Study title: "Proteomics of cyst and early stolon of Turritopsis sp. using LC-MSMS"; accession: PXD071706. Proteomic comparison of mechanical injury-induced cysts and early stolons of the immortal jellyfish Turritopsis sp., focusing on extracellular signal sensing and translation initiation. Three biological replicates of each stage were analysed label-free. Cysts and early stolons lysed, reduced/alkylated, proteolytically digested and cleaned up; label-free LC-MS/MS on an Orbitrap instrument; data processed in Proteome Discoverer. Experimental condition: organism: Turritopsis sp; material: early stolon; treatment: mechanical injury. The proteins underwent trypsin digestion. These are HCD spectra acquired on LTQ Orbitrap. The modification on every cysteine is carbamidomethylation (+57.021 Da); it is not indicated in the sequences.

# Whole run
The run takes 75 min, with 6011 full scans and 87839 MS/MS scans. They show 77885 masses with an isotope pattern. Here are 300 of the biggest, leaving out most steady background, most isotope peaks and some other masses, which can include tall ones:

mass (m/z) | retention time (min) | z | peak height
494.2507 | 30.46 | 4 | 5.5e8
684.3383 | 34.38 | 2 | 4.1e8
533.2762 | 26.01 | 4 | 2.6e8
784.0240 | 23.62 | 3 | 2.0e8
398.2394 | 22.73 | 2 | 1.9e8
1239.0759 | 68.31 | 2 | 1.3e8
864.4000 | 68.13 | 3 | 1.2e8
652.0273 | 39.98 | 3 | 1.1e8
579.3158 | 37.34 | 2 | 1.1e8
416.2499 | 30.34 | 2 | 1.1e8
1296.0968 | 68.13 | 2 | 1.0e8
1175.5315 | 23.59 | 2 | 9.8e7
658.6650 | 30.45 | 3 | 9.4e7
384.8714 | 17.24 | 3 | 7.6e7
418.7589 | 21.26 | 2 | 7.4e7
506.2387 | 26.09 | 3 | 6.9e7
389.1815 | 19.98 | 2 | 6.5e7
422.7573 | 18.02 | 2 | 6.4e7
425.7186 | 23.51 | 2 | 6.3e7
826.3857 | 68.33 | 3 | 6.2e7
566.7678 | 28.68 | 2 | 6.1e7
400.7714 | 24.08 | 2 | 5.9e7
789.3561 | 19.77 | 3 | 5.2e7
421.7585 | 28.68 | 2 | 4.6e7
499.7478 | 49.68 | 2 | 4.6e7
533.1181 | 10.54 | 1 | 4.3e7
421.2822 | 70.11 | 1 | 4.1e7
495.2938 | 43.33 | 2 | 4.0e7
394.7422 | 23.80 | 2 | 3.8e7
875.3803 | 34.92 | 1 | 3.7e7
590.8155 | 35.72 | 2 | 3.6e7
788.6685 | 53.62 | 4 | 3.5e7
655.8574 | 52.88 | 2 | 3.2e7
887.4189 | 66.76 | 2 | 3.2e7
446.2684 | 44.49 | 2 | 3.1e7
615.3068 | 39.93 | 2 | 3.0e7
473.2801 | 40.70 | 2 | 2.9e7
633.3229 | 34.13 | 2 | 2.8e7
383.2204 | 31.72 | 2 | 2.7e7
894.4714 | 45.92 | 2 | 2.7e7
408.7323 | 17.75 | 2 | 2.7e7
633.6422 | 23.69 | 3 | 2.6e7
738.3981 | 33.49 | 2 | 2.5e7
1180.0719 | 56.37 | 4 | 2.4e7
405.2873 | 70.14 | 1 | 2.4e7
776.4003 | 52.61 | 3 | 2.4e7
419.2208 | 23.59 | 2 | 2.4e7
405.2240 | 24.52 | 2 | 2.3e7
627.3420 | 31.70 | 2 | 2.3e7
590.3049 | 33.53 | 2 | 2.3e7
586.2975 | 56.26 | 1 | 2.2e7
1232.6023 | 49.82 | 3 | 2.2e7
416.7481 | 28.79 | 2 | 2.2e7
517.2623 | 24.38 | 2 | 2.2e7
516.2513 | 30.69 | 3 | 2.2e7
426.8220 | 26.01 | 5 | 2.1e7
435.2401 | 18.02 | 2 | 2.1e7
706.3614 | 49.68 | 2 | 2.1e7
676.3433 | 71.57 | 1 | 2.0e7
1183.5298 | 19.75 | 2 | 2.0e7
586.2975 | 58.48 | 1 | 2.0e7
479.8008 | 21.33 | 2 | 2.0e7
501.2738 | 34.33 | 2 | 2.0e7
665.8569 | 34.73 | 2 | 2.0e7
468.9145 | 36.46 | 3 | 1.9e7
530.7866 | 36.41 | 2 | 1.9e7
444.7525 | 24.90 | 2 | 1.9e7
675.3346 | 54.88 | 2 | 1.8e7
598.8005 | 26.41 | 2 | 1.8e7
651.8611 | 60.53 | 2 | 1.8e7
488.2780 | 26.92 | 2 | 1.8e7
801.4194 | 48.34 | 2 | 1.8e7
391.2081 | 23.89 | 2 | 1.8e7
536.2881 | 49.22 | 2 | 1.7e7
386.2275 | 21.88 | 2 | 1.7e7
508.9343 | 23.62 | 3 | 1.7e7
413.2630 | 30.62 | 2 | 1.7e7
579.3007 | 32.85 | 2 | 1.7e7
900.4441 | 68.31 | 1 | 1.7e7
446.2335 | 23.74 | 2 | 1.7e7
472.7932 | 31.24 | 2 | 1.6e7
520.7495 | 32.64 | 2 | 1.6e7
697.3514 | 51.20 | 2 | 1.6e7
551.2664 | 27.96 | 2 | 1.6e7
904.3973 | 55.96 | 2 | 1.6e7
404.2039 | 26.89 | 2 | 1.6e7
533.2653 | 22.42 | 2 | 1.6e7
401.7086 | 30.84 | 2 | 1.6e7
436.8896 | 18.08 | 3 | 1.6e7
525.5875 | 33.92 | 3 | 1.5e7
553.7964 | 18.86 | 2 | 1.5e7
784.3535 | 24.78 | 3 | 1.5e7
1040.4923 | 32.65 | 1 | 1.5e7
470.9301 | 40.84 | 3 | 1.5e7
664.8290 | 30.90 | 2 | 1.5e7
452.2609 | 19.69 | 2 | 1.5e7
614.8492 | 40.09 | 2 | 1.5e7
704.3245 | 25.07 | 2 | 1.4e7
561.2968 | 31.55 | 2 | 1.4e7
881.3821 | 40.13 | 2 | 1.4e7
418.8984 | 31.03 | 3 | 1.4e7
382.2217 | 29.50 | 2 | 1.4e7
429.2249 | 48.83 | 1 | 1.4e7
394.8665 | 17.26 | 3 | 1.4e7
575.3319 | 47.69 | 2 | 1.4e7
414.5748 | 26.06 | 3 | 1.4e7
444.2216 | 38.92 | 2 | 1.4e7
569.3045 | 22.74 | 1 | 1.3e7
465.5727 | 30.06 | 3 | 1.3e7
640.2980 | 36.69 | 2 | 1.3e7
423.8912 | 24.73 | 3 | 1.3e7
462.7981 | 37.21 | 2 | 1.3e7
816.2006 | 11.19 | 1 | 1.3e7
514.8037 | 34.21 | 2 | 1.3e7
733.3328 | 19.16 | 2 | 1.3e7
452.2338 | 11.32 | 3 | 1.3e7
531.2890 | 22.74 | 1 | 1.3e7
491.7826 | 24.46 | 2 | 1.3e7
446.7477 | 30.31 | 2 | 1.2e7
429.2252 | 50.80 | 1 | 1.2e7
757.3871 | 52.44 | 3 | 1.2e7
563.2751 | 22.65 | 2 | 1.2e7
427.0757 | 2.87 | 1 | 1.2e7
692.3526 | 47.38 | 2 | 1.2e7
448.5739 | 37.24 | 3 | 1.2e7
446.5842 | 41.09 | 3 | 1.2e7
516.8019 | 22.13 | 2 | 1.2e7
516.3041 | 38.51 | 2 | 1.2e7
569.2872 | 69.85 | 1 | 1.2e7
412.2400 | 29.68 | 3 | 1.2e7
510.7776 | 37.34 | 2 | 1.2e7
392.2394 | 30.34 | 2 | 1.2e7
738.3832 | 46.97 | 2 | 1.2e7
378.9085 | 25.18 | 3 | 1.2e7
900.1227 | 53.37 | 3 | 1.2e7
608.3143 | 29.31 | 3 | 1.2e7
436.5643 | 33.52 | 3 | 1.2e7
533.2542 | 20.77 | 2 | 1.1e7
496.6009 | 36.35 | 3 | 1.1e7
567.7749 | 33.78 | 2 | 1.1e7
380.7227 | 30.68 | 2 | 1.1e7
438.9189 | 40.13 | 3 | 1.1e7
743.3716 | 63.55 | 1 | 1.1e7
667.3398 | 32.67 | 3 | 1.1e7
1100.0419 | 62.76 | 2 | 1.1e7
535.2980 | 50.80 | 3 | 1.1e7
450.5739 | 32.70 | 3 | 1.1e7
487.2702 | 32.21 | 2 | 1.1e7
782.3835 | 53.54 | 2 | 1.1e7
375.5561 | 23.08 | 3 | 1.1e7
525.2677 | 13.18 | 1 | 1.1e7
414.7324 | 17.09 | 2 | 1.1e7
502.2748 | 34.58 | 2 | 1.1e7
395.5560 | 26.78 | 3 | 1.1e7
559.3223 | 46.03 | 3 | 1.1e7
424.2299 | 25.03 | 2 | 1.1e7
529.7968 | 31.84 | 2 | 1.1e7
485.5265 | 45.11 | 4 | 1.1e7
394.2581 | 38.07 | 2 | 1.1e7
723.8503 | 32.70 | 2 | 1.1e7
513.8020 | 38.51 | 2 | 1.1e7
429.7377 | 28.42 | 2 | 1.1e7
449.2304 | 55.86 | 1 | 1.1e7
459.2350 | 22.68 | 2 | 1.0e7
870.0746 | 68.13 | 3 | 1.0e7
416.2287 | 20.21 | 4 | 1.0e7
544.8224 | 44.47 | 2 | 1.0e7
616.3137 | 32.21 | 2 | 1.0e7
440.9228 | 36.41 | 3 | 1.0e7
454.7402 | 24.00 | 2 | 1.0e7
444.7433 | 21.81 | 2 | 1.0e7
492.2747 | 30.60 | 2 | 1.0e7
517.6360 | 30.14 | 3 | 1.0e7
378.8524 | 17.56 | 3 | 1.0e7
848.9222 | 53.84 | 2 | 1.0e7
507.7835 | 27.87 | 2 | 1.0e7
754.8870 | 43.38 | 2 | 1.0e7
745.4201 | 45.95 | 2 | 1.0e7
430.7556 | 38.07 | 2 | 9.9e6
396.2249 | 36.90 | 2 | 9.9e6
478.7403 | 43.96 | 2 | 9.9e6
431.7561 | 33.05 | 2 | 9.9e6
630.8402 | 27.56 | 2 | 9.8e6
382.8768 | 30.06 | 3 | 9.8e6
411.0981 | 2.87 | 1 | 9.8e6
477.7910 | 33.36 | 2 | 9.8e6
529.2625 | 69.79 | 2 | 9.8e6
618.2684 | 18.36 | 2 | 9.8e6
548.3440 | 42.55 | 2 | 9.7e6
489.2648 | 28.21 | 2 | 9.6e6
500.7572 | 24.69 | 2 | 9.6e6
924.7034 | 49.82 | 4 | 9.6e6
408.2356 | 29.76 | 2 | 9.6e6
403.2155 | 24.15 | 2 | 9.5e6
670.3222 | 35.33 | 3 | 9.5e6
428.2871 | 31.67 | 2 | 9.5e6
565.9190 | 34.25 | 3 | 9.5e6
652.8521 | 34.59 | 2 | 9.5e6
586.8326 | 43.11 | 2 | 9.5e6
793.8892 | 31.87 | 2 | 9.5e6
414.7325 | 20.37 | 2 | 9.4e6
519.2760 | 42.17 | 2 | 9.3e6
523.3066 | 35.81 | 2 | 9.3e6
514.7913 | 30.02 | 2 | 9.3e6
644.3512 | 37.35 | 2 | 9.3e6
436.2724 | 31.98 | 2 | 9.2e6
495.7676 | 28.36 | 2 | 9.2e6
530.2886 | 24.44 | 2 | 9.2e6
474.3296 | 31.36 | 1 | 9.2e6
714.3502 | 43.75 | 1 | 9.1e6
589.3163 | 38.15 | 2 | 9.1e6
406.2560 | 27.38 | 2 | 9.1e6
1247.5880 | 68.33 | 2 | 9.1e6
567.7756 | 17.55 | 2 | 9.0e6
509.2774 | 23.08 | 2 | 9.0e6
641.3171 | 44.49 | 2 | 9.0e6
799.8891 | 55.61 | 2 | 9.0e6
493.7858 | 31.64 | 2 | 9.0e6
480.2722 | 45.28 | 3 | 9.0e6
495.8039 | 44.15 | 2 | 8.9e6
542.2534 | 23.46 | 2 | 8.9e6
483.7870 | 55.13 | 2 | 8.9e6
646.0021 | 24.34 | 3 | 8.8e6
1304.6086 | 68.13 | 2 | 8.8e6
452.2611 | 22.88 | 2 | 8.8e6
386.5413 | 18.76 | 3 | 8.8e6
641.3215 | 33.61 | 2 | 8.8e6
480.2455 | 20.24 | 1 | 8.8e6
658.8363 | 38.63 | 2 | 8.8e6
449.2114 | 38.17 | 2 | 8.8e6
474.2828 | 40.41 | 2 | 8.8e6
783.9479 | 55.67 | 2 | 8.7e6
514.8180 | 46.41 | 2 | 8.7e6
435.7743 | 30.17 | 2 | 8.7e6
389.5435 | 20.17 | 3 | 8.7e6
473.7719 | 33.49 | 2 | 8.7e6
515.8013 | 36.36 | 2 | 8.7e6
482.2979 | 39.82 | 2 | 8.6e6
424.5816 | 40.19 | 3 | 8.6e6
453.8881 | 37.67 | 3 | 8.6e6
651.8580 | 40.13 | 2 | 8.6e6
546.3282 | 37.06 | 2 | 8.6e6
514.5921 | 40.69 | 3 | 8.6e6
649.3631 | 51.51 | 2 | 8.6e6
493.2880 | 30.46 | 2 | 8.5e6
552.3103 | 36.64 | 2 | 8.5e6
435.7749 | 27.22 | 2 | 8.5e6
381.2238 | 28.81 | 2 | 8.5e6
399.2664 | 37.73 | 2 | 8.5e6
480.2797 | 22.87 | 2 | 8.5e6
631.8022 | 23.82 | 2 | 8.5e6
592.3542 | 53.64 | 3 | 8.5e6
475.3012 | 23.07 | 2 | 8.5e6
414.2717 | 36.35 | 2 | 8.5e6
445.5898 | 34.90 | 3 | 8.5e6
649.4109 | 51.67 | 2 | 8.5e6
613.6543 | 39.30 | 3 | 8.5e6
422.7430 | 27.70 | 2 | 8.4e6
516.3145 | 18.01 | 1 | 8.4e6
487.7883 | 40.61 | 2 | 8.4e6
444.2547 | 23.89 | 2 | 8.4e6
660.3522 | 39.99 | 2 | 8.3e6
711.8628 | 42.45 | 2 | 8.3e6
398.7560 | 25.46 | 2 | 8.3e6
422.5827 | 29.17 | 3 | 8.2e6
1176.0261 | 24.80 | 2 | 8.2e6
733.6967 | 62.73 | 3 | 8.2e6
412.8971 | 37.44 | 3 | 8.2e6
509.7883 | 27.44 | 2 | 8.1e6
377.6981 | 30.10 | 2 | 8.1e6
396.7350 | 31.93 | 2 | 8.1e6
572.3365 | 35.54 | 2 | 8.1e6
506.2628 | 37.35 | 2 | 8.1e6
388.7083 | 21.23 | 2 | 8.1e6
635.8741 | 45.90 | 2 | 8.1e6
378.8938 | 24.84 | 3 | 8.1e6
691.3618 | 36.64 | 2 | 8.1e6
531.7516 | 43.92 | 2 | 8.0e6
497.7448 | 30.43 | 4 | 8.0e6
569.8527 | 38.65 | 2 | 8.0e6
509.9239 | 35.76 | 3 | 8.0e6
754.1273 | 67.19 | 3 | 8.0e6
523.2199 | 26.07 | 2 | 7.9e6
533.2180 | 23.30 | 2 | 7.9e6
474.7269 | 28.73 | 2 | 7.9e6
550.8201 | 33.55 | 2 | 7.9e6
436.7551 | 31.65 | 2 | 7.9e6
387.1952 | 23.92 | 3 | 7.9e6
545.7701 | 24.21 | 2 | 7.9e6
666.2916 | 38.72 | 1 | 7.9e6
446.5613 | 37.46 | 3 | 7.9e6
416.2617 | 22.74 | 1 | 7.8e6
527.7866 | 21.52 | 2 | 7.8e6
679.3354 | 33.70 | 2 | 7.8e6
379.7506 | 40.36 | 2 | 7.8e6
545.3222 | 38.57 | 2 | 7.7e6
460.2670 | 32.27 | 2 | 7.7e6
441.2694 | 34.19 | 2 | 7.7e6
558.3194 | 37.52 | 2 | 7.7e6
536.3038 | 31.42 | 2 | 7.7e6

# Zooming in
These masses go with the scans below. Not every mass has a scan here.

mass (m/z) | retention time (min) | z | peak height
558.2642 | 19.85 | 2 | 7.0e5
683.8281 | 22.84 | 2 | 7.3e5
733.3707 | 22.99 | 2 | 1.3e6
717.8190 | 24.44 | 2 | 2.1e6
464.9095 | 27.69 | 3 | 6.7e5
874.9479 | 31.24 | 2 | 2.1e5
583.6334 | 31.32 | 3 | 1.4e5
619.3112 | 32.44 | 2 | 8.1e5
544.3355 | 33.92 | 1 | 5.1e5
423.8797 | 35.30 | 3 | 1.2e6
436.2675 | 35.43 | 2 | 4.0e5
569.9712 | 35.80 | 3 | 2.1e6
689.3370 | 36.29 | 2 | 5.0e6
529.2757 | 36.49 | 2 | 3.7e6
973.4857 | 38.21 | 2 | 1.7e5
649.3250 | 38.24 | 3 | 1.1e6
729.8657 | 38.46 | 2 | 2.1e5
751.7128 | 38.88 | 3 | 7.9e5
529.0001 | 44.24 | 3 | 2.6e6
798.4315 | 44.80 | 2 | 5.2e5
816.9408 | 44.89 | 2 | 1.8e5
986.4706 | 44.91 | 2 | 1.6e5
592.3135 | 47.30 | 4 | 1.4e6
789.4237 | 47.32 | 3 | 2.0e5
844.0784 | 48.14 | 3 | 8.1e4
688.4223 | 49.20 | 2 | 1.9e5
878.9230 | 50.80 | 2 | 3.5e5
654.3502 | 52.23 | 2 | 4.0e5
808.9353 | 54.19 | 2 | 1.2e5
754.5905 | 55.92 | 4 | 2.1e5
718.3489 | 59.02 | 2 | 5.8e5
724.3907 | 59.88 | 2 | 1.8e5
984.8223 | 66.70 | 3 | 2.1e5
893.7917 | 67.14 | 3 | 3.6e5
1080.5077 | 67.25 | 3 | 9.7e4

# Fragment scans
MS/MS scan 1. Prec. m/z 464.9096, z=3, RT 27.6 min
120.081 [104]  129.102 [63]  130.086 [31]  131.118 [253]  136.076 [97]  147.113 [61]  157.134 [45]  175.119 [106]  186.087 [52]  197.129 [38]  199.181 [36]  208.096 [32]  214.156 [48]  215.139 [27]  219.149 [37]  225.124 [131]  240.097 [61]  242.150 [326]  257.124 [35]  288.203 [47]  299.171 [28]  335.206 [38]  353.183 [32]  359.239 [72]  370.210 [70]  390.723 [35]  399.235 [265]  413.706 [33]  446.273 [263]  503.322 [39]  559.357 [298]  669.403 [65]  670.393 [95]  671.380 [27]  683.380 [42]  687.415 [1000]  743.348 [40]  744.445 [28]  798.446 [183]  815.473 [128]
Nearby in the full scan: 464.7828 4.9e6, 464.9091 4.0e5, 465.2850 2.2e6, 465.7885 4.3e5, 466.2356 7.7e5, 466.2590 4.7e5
Top candidate: FSVDEAGQWLLK
Assignment confidence: 0.90
Interpreted peaks:
y1+	147.113
y4+	559.357
y5+	687.415
y7+	815.473
y1-H2O+	129.102
y1-NH3+	130.086
y5-NH3+	670.393
y7-NH3+	798.446
GQ internal	186.087
AGQ internal	257.124
imm F	120.081

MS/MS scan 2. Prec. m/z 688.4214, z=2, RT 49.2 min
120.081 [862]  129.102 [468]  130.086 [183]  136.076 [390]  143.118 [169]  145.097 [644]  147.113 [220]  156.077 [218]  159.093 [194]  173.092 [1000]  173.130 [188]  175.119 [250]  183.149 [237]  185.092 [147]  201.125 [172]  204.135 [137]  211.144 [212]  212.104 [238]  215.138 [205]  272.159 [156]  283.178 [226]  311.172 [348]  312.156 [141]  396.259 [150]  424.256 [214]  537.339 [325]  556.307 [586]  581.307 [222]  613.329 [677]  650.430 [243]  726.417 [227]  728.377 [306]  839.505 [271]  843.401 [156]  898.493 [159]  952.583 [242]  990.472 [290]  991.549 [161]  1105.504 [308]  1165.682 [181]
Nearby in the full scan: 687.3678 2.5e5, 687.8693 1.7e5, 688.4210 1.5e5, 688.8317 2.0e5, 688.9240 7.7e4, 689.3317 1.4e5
Top candidate: LPGGVLLIGPPGTGK
Assignment confidence: 0.99
Interpreted peaks:
y1+	147.113
y2+	204.135
y6+	556.307
y7+	613.329
y8+	726.417
y9+	839.505
y10+	952.583
y13+	1165.682
b2+	211.144
b5+	424.256
b6+	537.339
b7+	650.430
y1-H2O+	129.102
y1-NH3+	130.086
a2+	183.149
a5+	396.259
PGG internal	212.104
PGGV internal	311.172

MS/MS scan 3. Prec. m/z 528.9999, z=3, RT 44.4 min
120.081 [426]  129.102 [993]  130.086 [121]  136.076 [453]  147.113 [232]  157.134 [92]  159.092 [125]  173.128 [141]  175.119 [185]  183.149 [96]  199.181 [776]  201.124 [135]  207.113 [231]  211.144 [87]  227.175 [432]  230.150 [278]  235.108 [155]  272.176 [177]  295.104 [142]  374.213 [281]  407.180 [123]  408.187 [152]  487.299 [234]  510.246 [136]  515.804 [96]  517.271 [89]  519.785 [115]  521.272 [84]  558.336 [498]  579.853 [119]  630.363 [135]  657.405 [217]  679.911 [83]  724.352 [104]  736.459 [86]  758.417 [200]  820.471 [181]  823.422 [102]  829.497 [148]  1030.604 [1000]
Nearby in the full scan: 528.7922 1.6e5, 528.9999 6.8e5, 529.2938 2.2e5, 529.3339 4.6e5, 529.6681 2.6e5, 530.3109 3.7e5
Top candidate: ILVTKPLYVALAQR
Assignment confidence: 0.99
Interpreted peaks:
y1+	175.119
y3+	374.213
y4+	487.299
y5+	558.336
y6+	657.405
y7+	820.471
y9+	1030.604
y9++	515.804
y10++	579.853
y12++	679.911
y13++	736.459
b2+	227.175
a2+	199.181
VT-CO internal	173.128
PL-CO internal	183.149
VT internal	201.124
PL internal	211.144
TK internal	230.150
imm Y	136.076

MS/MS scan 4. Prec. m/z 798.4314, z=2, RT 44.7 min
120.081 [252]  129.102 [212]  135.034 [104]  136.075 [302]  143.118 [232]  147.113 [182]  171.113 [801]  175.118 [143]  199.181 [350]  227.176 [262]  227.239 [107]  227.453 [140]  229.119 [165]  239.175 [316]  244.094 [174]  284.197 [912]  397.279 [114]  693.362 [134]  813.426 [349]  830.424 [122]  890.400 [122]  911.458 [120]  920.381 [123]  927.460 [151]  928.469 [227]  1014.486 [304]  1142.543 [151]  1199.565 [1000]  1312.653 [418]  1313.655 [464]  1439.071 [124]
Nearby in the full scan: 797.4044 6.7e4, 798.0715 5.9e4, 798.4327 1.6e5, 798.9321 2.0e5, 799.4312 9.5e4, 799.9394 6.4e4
Top candidate: unidentified

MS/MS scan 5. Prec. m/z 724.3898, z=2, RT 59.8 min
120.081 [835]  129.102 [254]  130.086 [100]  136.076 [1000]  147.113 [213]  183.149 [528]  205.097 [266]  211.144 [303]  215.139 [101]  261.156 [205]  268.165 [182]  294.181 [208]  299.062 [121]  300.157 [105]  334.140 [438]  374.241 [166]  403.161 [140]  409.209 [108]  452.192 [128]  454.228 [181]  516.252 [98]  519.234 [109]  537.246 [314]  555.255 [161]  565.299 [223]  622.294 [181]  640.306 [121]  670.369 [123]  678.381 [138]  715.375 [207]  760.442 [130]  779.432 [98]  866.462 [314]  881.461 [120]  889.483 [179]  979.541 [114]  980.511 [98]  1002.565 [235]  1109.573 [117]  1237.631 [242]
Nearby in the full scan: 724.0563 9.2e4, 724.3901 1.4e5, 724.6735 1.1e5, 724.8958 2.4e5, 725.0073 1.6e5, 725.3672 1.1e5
Top candidate: LPQDLSQCLVFK
Assignment confidence: 0.85
Interpreted peaks:
y1+	147.113
y2+	294.181
y7+	881.461
y9+	1109.573
y10+	1237.631
b2+	211.144
b4+	454.228
y1-H2O+	129.102
y1-NH3+	130.086
a2+	183.149
prec-H2O++	715.375
imm F	120.081

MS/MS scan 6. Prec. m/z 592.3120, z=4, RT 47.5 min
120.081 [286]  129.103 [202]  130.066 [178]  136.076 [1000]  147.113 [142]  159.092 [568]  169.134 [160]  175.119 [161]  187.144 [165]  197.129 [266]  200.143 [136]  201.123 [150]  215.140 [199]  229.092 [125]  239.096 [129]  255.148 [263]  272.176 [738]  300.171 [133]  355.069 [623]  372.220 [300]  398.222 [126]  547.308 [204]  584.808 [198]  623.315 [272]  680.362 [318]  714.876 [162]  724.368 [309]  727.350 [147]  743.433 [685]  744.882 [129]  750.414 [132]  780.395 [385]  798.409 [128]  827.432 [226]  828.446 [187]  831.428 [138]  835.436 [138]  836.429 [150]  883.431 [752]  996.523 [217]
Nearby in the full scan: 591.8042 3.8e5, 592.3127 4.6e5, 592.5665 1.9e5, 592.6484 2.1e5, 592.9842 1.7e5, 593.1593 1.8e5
Top candidate: VLHEAEGHIVTLETLTGEVYR
Assignment confidence: 0.60
Interpreted peaks:
y1+	175.119
y5+	623.315
y6+	724.368
b13++	714.876
y15-H2O++	835.436
b11-H2O++	584.808
imm Y	136.076

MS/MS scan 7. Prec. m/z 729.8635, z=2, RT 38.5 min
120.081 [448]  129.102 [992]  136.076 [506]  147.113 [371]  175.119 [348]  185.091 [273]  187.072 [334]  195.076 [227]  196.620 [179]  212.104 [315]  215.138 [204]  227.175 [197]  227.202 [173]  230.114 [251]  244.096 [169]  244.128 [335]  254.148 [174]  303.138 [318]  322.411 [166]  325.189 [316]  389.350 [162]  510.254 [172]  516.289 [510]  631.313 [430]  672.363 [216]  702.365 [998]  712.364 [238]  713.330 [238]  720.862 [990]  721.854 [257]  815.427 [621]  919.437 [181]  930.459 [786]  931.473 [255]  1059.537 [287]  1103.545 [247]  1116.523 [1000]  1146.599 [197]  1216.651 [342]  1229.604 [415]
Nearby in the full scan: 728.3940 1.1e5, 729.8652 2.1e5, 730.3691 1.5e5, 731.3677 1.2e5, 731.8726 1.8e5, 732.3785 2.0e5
Top candidate: QTLGEDLADNGGLR
Assignment confidence: 0.99
Interpreted peaks:
y1+	175.119
y5+	516.289
y6+	631.313
y7+	702.365
y8+	815.427
y9+	930.459
y11+	1116.523
y12+	1229.604
b2+	230.114
b2-H2O+	212.104
b3-H2O+	325.189
prec-H2O++	720.862
GE internal	187.072
TL internal	215.138

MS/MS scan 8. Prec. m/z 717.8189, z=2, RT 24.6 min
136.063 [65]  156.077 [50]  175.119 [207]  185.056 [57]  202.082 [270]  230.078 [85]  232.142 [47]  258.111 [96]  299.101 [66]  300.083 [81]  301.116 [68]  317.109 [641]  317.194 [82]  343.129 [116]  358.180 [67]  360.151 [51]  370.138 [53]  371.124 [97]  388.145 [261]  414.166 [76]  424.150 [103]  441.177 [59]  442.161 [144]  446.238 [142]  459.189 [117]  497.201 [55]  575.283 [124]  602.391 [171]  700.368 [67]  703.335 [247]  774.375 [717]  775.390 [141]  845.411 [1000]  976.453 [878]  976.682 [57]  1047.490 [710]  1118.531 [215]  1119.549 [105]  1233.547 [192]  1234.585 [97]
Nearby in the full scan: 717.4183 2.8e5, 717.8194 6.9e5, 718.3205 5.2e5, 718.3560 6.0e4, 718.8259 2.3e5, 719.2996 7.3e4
Top candidate: SNDAAMAAQEEAAR
Assignment confidence: 0.99
Interpreted peaks:
y1+	175.119
y3+	317.194
y4+	446.238
y5+	575.283
y6+	703.335
y7+	774.375
y8+	845.411
y9+	976.453
y10+	1047.490
y11+	1118.531
y12+	1233.547
b2+	202.082
b3+	317.109
b4+	388.145
b5+	459.189
b2-NH3+	185.056
b3-H2O+	299.101
b3-NH3+	300.083
b4-H2O+	370.138
b4-NH3+	371.124
b5-H2O+	441.177
b5-NH3+	442.161
a4+	360.151
ND internal	230.078
QE internal	258.111
NDA internal	301.116

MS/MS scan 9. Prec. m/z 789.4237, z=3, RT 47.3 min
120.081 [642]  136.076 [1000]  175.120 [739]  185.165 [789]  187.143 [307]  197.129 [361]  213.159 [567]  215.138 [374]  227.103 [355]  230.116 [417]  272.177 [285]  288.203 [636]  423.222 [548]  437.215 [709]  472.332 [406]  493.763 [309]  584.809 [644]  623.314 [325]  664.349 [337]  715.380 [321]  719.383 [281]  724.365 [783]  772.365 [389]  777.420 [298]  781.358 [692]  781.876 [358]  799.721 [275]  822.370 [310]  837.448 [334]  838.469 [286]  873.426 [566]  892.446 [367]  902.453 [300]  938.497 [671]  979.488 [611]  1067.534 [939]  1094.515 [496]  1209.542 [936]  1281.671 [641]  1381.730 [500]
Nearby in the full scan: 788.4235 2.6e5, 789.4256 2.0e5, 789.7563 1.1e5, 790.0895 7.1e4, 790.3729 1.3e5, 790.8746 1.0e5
Top candidate: VLHEAEGHIVTLETLTGEVYR
Assignment confidence: 0.99
Interpreted peaks:
y1+	175.120
y5+	623.314
y6+	724.365
y7+	837.448
y8+	938.497
y9+	1067.534
y11+	1281.671
b2+	213.159
b8+	873.426
b8++	437.215
b9++	493.763
b11-H2O++	584.809
a2+	185.165
TL-CO internal	187.143
TL-H2O internal	197.129
TL internal	215.138
imm Y	136.076

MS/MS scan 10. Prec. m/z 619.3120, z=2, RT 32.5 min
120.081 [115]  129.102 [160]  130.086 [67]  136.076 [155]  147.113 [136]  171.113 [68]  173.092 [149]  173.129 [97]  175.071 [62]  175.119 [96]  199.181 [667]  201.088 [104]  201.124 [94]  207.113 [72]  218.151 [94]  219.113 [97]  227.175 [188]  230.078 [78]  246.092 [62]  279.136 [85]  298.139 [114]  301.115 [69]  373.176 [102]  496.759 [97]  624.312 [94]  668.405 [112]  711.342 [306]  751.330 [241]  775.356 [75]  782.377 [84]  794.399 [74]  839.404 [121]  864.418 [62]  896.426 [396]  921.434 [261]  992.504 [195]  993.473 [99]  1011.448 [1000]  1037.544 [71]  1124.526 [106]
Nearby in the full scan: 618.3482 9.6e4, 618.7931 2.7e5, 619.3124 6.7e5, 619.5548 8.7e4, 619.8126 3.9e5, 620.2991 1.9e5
Top candidate: LLDGGASSFNTR
Assignment confidence: 0.99
Interpreted peaks:
y1+	175.119
y5+	624.312
y6+	711.342
y7+	782.377
y8+	839.404
y9+	896.426
y10+	1011.448
y11+	1124.526
b2+	227.175
a2+	199.181
SS internal	175.071
DGG internal	230.078
DGGA internal	301.115
imm F	120.081

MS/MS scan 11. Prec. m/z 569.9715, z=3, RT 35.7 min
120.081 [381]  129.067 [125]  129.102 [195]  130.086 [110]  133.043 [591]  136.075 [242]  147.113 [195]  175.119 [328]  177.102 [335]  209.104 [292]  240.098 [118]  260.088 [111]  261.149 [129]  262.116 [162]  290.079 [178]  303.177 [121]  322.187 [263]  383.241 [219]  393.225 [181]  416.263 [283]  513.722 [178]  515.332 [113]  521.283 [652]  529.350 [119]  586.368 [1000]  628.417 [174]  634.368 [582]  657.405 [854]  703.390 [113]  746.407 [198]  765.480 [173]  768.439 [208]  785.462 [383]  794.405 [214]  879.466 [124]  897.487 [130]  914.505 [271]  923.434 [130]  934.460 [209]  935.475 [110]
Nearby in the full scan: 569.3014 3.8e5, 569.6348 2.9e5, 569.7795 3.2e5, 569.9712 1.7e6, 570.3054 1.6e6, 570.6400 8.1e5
Top candidate: AHIAQLCEQAGLLQR
Assignment confidence: 0.99
Interpreted peaks:
y1+	175.119
y2+	303.177
y3+	416.263
y4+	529.350
y5+	586.368
y6+	657.405
y7+	785.462
y8+	914.505
b2+	209.104
b3+	322.187
b4+	393.225
b5+	521.283
b6+	634.368
b7+	794.405
b8+	923.434
y7-NH3+	768.439
y8-NH3+	897.487
AG internal	129.067
CE internal	290.079
imm C(cam)	133.043

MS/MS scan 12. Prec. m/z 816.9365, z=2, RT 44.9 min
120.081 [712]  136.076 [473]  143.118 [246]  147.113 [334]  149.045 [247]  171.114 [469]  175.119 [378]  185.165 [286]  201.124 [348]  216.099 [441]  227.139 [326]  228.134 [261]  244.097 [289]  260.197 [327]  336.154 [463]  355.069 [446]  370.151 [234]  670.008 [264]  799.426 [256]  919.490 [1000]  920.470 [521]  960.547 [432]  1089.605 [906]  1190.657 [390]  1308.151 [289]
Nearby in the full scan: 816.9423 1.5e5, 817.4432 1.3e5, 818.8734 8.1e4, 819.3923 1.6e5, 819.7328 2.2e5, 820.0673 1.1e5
Top candidate: VAGTNTGITALQMDIK
Assignment confidence: 0.90
Interpreted peaks:
y1+	147.113
y2+	260.197
y8+	919.490
y10+	1089.605
y11+	1190.657
b2+	171.114
b3+	228.134
a2+	143.118

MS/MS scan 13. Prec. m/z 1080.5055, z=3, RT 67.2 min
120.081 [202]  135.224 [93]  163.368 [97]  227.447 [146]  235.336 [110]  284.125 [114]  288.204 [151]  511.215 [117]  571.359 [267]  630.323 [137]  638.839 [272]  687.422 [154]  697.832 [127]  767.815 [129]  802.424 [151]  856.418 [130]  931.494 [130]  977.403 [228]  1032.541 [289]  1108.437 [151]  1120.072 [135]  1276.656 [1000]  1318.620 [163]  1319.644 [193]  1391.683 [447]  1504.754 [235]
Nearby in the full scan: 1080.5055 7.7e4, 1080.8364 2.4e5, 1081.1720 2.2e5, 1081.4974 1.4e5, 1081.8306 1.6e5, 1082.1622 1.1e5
Top candidate: GINESDMVMMPDASSAVLDPFTEDATLNIR
Assignment confidence: 0.90
Interpreted peaks:
y2+	288.204
y6+	687.422
y8+	931.494
y9+	1032.541
y11+	1276.656
y11++	638.839
y12+	1391.683
y13+	1504.754
y14++	802.424
b9+	977.403
b10+	1108.437
y11-NH3++	630.323
PDA internal	284.125
imm F	120.081

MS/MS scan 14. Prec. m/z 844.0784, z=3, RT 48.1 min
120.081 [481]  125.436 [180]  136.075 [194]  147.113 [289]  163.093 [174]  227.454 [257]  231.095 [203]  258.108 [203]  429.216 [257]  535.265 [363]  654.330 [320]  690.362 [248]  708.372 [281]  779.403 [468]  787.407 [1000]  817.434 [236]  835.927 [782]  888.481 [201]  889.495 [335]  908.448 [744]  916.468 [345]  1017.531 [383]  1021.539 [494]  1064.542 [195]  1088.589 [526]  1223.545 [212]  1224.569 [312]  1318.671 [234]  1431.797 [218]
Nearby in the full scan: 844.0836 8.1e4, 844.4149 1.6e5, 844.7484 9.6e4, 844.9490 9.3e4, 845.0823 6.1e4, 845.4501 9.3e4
Top candidate: HEQLTVAEITNACFEPANQMVK
Assignment confidence: 0.45
Alternatives: HEQITVAEITNACFEPANQMVK (0.45)
These differ only by I and L, which have the same mass.
Interpreted peaks (best match):
y1+	147.113
y6+	690.362
y7+	787.407
y8+	916.468
y10+	1223.545
b6+	708.372
b7+	779.403
b8+	908.448
b9+	1021.539
b12++	654.330
EQ internal	258.108
imm F	120.081

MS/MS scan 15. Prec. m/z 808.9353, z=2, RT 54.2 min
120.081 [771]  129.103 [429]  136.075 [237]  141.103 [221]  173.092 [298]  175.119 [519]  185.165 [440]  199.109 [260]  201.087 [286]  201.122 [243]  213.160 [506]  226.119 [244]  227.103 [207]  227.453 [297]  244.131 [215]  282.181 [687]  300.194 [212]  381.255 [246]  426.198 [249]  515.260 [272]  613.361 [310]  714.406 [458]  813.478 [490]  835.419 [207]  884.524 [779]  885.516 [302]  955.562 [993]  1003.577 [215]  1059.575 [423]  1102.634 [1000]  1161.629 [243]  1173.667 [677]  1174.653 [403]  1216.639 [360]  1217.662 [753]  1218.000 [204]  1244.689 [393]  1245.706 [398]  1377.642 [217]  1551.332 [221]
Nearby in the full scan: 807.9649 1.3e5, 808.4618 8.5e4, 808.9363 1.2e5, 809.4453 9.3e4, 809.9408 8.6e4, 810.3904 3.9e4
Top candidate: EAATAAFAAVTPILDR
Assignment confidence: 0.99
Interpreted peaks:
y1+	175.119
y5+	613.361
y6+	714.406
y7+	813.478
y8+	884.524
y9+	955.562
y10+	1102.634
y11+	1173.667
y12+	1244.689
b2+	201.087
b5-H2O+	426.198
a2+	173.092
a3+	244.131
TP internal	199.109
VT internal	201.122
imm F	120.081

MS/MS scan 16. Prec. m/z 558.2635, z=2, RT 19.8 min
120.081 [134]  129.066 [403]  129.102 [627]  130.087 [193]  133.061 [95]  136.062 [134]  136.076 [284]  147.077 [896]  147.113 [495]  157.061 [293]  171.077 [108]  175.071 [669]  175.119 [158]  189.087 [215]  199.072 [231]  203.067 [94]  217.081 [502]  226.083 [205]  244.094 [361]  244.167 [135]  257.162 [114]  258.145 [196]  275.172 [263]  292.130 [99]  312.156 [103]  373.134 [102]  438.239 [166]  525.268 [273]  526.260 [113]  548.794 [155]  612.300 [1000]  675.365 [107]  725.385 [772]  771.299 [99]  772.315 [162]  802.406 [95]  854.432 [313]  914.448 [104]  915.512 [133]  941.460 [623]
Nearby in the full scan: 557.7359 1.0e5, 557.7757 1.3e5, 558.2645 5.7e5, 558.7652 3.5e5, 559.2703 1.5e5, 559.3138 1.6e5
Top candidate: SSSELSSYQK
Assignment confidence: 0.99
Interpreted peaks:
y1+	147.113
y2+	275.172
y3+	438.239
y4+	525.268
y5+	612.300
y6+	725.385
y7+	854.432
y8+	941.460
b2+	175.071
y1-H2O+	129.102
y1-NH3+	130.087
y2-H2O+	257.162
y2-NH3+	258.145
b2-H2O+	157.061
b3-H2O+	244.094
b4-H2O+	373.134
a2+	147.077
SE-CO internal	189.087
SE-H2O internal	199.072
SE internal	217.081
YQ internal	292.130
imm Y	136.076

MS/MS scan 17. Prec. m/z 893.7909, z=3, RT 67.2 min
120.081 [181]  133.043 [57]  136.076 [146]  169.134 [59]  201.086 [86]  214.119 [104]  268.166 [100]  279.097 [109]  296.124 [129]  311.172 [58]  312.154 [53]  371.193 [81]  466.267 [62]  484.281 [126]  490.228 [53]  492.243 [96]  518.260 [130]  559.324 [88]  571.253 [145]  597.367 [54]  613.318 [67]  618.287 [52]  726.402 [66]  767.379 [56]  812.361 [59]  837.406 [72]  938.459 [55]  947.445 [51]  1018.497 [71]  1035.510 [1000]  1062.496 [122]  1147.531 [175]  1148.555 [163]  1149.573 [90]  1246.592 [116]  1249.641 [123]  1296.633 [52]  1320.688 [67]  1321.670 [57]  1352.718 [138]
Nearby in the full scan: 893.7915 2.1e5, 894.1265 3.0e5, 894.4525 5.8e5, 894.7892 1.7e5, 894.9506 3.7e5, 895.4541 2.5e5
Top candidate: unidentified

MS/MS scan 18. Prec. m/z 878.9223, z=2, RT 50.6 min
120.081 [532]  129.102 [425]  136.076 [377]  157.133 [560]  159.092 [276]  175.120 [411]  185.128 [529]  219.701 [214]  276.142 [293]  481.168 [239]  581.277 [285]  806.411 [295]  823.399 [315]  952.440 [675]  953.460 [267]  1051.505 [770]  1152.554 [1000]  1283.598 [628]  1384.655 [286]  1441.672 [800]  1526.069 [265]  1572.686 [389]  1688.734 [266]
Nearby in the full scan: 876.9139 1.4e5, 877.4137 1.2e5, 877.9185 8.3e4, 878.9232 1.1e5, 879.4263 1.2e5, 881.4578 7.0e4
Top candidate: AIMGTMTVEEIYQDR
Assignment confidence: 0.99
Interpreted peaks:
y1+	175.120
y4+	581.277
y6+	823.399
y7+	952.440
y8+	1051.505
y9+	1152.554
y10+	1283.598
y11+	1384.655
y12+	1441.672
y13+	1572.686
b2+	185.128
a2+	157.133
imm Y	136.076

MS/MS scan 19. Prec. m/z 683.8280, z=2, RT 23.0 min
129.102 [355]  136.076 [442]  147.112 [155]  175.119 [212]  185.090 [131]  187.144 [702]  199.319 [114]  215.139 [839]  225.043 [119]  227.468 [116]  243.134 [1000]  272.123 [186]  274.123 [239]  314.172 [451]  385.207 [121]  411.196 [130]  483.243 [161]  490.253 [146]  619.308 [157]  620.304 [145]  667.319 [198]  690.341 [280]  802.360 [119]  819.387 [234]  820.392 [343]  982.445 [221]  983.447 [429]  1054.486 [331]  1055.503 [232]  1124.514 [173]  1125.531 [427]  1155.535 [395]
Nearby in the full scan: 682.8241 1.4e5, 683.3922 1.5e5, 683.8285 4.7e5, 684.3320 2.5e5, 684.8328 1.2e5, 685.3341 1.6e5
Top candidate: LEAAYEASQQEK
Assignment confidence: 0.99
Interpreted peaks:
y1+	147.112
y5+	619.308
y6+	690.341
y7+	819.387
y8+	982.445
y10+	1124.514
b2+	243.134
b3+	314.172
b4+	385.207
y1-H2O+	129.102
y7-NH3+	802.360
a2+	215.139
EAA internal	272.123
imm Y	136.076

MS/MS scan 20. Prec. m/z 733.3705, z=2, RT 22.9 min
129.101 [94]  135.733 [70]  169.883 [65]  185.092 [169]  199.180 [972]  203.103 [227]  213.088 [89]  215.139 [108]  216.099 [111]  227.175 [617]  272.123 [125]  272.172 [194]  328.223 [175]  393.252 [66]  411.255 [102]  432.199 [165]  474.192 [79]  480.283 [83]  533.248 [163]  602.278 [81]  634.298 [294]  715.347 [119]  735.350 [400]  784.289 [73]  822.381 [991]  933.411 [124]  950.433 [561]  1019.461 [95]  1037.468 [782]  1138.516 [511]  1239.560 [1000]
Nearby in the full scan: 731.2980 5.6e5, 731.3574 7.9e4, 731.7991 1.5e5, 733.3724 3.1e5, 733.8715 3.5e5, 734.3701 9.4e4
Top candidate: none found

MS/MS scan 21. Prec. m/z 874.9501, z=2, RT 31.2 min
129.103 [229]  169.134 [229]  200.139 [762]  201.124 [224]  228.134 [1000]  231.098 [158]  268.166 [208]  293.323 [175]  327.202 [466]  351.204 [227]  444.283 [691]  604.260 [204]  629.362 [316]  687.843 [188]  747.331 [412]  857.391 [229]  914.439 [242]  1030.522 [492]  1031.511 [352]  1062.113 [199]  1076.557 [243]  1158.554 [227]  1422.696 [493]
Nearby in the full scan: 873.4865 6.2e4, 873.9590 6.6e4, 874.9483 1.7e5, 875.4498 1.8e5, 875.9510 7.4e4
Top candidate: NLVTYQTDANGQPVTK
Assignment confidence: 0.90
Interpreted peaks:
y4+	444.283
y6+	629.362
y10+	1030.522
y13+	1422.696
b2+	228.134
b3+	327.202
y1-H2O+	129.103
a2+	200.139
VT internal	201.124

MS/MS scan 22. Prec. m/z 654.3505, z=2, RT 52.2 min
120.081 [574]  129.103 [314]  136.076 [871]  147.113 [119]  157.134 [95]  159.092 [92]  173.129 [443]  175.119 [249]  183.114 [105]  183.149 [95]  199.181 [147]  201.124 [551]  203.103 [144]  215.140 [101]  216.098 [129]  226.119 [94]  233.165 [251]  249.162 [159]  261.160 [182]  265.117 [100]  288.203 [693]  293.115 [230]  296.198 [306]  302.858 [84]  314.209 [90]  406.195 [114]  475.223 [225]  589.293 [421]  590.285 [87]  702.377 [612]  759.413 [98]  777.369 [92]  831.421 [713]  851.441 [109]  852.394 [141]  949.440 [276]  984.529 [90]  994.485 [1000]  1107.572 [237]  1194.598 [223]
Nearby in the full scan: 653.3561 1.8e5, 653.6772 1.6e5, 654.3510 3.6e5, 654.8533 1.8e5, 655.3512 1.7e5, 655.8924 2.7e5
Top candidate: LSIYELGEN[+0.9840]IR
Assignment confidence: 0.99
Interpreted peaks:
y1+	175.119
y2+	288.203
y5+	589.293
y6+	702.377
y7+	831.421
y8+	994.485
y9+	1107.572
y10+	1194.598
b2+	201.124
b3+	314.209
b2-H2O+	183.114
b3-H2O+	296.198
a2+	173.129
YE-CO internal	265.117
YE internal	293.115
IYE internal	406.195
imm Y	136.076

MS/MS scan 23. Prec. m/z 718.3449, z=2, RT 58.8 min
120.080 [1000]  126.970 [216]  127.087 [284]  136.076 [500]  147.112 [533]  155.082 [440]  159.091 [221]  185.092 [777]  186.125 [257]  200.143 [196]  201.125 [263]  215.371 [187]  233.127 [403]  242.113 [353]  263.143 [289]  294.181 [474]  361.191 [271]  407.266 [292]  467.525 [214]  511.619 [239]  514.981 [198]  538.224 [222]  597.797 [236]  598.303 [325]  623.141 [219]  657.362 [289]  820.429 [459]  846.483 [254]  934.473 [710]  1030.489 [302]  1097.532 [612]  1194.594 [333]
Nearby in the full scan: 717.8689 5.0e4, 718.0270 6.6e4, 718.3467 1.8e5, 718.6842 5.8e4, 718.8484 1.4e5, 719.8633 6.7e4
Top candidate: [+42.0106]-AAGPYNYSYIFK
Assignment confidence: 0.99
Interpreted peaks:
y1+	147.112
y2+	294.181
y3+	407.266
y5+	657.362
y6+	820.429
y7+	934.473
y8+	1097.532
y9+	1194.594
y9++	597.797
b2+	185.092
b3+	242.113
GP-CO internal	127.087
GP internal	155.082
imm F	120.080
imm Y	136.076
y9++ iso1	598.303

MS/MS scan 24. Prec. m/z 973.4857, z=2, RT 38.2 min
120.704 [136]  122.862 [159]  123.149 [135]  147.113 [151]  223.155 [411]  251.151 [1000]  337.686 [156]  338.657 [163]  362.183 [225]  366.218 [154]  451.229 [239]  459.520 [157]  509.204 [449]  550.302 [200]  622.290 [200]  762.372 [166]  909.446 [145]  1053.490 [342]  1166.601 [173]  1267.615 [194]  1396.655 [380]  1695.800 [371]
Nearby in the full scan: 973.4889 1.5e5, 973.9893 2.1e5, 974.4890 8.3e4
Top candidate: HLEAVETLGSTSVICSDK
Assignment confidence: 0.99
Interpreted peaks:
y1+	147.113
y4+	509.204
y5+	622.290
y8+	909.446
y10+	1053.490
y12+	1267.615
y13+	1396.655
y16+	1695.800
b2+	251.151
b4+	451.229
b5+	550.302
b3-H2O+	362.183
b7-H2O+	762.372
a2+	223.155

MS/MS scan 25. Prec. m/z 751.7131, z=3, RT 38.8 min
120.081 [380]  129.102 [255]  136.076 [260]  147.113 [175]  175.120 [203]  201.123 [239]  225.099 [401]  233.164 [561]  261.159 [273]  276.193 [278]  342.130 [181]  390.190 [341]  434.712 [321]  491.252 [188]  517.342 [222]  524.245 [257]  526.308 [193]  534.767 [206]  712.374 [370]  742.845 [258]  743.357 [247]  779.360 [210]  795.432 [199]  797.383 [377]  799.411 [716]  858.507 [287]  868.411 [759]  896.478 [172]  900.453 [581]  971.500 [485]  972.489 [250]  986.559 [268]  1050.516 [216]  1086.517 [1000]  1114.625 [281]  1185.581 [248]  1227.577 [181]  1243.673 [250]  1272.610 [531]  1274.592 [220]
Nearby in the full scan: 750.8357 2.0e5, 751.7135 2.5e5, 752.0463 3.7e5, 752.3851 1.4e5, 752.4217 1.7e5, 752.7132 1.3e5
Top candidate: SHDALTTAALSVDATSGETHLR
Assignment confidence: 0.99
Interpreted peaks:
y1+	175.120
y4+	526.308
y6+	712.374
y7+	799.411
y8+	900.453
y9+	971.500
y10+	1086.517
y11+	1185.581
y12+	1272.610
b2+	225.099
b5+	524.245
b8+	797.383
b9+	868.411
b9++	434.712
b10++	491.252
b11++	534.767
b8-H2O+	779.360
b8-H2O++	390.190
b11-H2O+	1050.516
LS internal	201.123

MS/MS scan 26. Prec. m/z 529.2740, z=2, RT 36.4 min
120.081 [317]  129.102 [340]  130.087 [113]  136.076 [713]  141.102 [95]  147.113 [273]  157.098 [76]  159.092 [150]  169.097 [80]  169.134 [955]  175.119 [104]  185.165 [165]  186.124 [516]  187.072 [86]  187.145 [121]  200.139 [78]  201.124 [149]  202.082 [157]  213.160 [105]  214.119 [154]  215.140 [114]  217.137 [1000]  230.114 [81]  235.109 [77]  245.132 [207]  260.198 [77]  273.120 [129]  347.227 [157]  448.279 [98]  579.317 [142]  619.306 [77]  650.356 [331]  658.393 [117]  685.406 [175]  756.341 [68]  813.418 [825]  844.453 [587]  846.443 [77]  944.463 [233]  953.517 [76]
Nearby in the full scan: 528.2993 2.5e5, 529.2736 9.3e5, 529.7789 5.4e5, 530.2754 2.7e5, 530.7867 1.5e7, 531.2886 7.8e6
Top candidate: IMYAMTSIK
Assignment confidence: 0.99
Interpreted peaks:
y1+	147.113
y2+	260.198
y3+	347.227
y4+	448.279
y5+	579.317
y6+	650.356
y7+	813.418
y8+	944.463
b2+	245.132
y1-H2O+	129.102
y1-NH3+	130.087
a2+	217.137
SI internal	201.124
YA internal	235.109
imm Y	136.076

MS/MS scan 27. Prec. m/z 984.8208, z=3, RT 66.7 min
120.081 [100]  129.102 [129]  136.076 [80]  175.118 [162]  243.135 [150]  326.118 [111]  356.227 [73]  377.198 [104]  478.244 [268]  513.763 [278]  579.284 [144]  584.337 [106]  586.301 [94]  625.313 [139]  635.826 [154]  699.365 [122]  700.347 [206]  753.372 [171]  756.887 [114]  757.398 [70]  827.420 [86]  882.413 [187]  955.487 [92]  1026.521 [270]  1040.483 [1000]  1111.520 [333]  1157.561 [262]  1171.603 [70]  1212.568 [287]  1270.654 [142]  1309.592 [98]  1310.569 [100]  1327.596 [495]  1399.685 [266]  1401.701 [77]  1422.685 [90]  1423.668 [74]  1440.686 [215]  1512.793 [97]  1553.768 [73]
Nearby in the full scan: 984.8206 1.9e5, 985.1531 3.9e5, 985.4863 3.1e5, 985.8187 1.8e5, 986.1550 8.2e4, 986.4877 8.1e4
Top candidate: KQVEVDGAQAMLEILDTAGTEQFTAMR
Assignment confidence: 0.99
Interpreted peaks:
y1+	175.118
y3+	377.198
y4+	478.244
y5+	625.313
y6+	753.372
y7+	882.413
y9+	1040.483
y10+	1111.520
y11+	1212.568
y12+	1327.596
y13+	1440.686
y14+	1553.768
b3+	356.227
b4++	243.135
b5+	584.337
b6+	699.365
b8+	827.420
b9+	955.487
b10+	1026.521
b10++	513.763
b11+	1157.561
b11++	579.284
b12+	1270.654
b12++	635.826
b13+	1399.685
b13++	700.347
b14+	1512.793
b14++	756.887
y12-H2O+	1309.592
y12-NH3+	1310.569
y13-H2O+	1422.685
y13-NH3+	1423.668
b2-H2O++	120.081

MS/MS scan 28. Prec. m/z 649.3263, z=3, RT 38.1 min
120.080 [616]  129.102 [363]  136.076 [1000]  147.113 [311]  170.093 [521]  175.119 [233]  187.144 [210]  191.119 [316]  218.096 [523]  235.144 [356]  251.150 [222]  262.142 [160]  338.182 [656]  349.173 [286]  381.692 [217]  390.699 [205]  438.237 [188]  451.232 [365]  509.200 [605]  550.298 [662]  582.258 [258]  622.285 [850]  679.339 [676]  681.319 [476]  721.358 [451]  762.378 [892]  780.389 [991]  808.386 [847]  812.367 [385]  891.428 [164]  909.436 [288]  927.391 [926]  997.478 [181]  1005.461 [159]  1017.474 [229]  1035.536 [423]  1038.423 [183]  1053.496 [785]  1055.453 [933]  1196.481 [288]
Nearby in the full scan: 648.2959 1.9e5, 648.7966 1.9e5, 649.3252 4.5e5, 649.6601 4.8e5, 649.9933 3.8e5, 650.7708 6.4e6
Same neutral mass as scan 24, in a different charge state and at about the same time. Shared peaks include that scan's b2+, b4+, b5+, y1+, y4+, y5+, y8+ and y10+.
Top candidate: HLEAVETLGSTSVICSDK
Assignment confidence: 0.99
Interpreted peaks:
y1+	147.113
y2+	262.142
y3+	349.173
y4+	509.200
y5+	622.285
y6+	721.358
y7+	808.386
y8+	909.436
y10+	1053.496
b2+	251.150
b4+	451.232
b5+	550.298
b6+	679.339
b7+	780.389
b7++	390.699
y1-H2O+	129.102
y8-H2O+	891.428
b7-H2O+	762.378
b7-H2O++	381.692
b8-H2O++	438.237

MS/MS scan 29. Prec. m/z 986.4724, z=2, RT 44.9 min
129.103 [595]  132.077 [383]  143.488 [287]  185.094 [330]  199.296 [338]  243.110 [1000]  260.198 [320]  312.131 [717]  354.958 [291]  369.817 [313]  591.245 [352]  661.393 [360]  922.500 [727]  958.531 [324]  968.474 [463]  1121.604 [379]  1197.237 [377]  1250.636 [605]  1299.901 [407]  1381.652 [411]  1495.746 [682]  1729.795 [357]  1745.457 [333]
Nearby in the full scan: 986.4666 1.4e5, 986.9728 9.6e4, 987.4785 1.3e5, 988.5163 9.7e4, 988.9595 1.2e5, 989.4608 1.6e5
Top candidate: NQSFNMEQANFATQTLK
Assignment confidence: 0.99
Interpreted peaks:
y2+	260.198
y6+	661.393
y8+	922.500
y10+	1121.604
y11+	1250.636
y12+	1381.652
y13+	1495.746
y15+	1729.795
b2+	243.110
b5+	591.245
y1-H2O+	129.103
b3-H2O+	312.131

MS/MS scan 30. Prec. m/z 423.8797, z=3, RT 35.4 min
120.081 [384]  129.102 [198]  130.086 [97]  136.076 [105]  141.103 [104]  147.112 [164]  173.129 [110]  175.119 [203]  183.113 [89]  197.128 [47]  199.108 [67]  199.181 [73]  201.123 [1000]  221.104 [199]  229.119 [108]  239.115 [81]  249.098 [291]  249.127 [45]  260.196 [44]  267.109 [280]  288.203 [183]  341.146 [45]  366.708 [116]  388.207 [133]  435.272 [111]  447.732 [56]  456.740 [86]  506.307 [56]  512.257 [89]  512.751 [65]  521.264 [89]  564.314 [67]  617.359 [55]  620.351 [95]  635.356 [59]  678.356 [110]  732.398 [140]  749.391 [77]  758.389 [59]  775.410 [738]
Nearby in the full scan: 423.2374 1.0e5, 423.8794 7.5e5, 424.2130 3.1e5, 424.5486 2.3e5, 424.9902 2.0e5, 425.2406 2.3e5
Top candidate: DLEHPNEFIR
Assignment confidence: 0.99
Interpreted peaks:
y1+	175.119
y2+	288.203
y3+	435.272
y4+	564.314
y5+	678.356
y6+	775.410
y6++	388.207
y7++	456.740
y8++	521.264
b2+	229.119
y6-NH3+	758.389
y7-H2O++	447.732
y8-H2O++	512.257
y8-NH3++	512.751
a2+	201.123
EH-CO internal	239.115
EH-H2O internal	249.098
EH internal	267.109
PNE internal	341.146
imm F	120.081

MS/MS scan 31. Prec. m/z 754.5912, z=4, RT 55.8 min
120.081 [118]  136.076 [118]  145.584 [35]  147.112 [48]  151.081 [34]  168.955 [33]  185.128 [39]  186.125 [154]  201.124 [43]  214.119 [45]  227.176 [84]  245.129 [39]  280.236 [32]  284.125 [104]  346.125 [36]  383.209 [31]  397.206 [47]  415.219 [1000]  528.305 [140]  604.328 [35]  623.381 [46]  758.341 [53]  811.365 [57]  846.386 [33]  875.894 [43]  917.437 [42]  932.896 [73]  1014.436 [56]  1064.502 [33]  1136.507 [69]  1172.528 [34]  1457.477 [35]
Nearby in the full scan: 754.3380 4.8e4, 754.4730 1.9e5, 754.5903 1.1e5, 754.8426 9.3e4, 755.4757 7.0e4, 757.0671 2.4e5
Top candidate: NVTN[+0.9840]ELAPFYNEAEGYHFAFHDNTGR selected as M+1
Assignment confidence: 0.60
Alternatives: NVTNELAPFYNEAEGYHFAFHDNTGR selected as M+2 (0.25)
A deamidated peptide is hard to tell from a heavier isotope of the unmodified one.
Interpreted peaks (best match):
y7+	846.386
y8+	917.437
y9+	1064.502
y14++	811.365
y15++	875.894
y16++	932.896
y17++	1014.436
y19++	1136.507
b2+	214.119
a2+	186.125
TN[+0.9840]E internal	346.125
imm F	120.081
imm Y	136.076

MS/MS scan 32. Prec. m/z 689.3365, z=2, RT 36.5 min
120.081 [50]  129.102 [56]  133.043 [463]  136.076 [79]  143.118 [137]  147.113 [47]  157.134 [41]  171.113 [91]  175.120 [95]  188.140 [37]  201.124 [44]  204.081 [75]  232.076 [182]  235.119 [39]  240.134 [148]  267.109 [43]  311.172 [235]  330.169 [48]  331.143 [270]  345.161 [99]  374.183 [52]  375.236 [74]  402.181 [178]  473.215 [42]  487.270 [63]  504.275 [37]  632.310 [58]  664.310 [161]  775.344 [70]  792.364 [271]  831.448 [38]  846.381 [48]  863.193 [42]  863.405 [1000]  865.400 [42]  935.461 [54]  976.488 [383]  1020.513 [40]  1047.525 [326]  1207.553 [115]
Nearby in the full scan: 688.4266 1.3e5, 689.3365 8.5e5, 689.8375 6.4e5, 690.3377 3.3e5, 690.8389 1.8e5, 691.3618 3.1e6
Top candidate: GLCAIAQCESLR
Assignment confidence: 0.99
Interpreted peaks:
y1+	175.120
y3+	375.236
y4+	504.275
y5+	664.310
y6+	792.364
y7+	863.405
y8+	976.488
y9+	1047.525
y10+	1207.553
b2+	171.113
b3+	331.143
b4+	402.181
y6-NH3+	775.344
y7-NH3+	846.381
a2+	143.118
a4+	374.183
SL internal	201.124
CA-CO internal	204.081
CA internal	232.076
ESL internal	330.169
LCA internal	345.161
IAQC internal	473.215
imm C(cam)	133.043

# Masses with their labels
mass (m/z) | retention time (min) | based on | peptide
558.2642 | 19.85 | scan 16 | SSSELSSYQK
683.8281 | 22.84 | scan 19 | LEAAYEASQQEK
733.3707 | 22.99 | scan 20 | not assigned
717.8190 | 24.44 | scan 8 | SNDAAMAAQEEAAR
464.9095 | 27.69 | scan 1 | FSVDEAGQWLLK
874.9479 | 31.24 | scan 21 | NLVTYQTDANGQPVTK
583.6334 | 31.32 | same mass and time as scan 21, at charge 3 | NLVTYQTDANGQPVTK
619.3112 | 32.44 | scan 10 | LLDGGASSFNTR
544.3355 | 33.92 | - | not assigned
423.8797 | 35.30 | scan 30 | DLEHPNEFIR
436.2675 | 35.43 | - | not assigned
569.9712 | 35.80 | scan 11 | AHIAQLCEQAGLLQR
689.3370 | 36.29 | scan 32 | GLCAIAQCESLR
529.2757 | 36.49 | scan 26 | IMYAMTSIK
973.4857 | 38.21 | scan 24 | HLEAVETLGSTSVICSDK
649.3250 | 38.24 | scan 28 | HLEAVETLGSTSVICSDK
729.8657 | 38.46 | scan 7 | QTLGEDLADNGGLR
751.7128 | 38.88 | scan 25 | SHDALTTAALSVDATSGETHLR
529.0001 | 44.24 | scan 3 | ILVTKPLYVALAQR
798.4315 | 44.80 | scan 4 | not assigned
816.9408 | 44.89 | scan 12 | VAGTNTGITALQMDIK
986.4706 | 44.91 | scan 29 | NQSFNMEQANFATQTLK
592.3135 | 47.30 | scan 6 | VLHEAEGHIVTLETLTGEVYR (uncertain)
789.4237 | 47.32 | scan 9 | VLHEAEGHIVTLETLTGEVYR
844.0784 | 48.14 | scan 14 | HEQLTVAEITNACFEPANQMVK (I or L uncertain)
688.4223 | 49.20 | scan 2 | LPGGVLLIGPPGTGK
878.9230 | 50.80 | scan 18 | AIMGTMTVEEIYQDR
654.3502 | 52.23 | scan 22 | LSIYELGEN[+0.9840]IR
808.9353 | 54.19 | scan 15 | EAATAAFAAVTPILDR
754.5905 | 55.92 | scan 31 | NVTN[+0.9840]ELAPFYNEAEGYHFAFHDNTGR selected as M+1 (uncertain)
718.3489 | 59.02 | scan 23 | [+42.0106]-AAGPYNYSYIFK
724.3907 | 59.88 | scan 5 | LPQDLSQCLVFK
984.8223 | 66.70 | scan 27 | KQVEVDGAQAMLEILDTAGTEQFTAMR
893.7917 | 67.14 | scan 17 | not assigned
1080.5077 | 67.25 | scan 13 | GINESDMVMMPDASSAVLDPFTEDATLNIR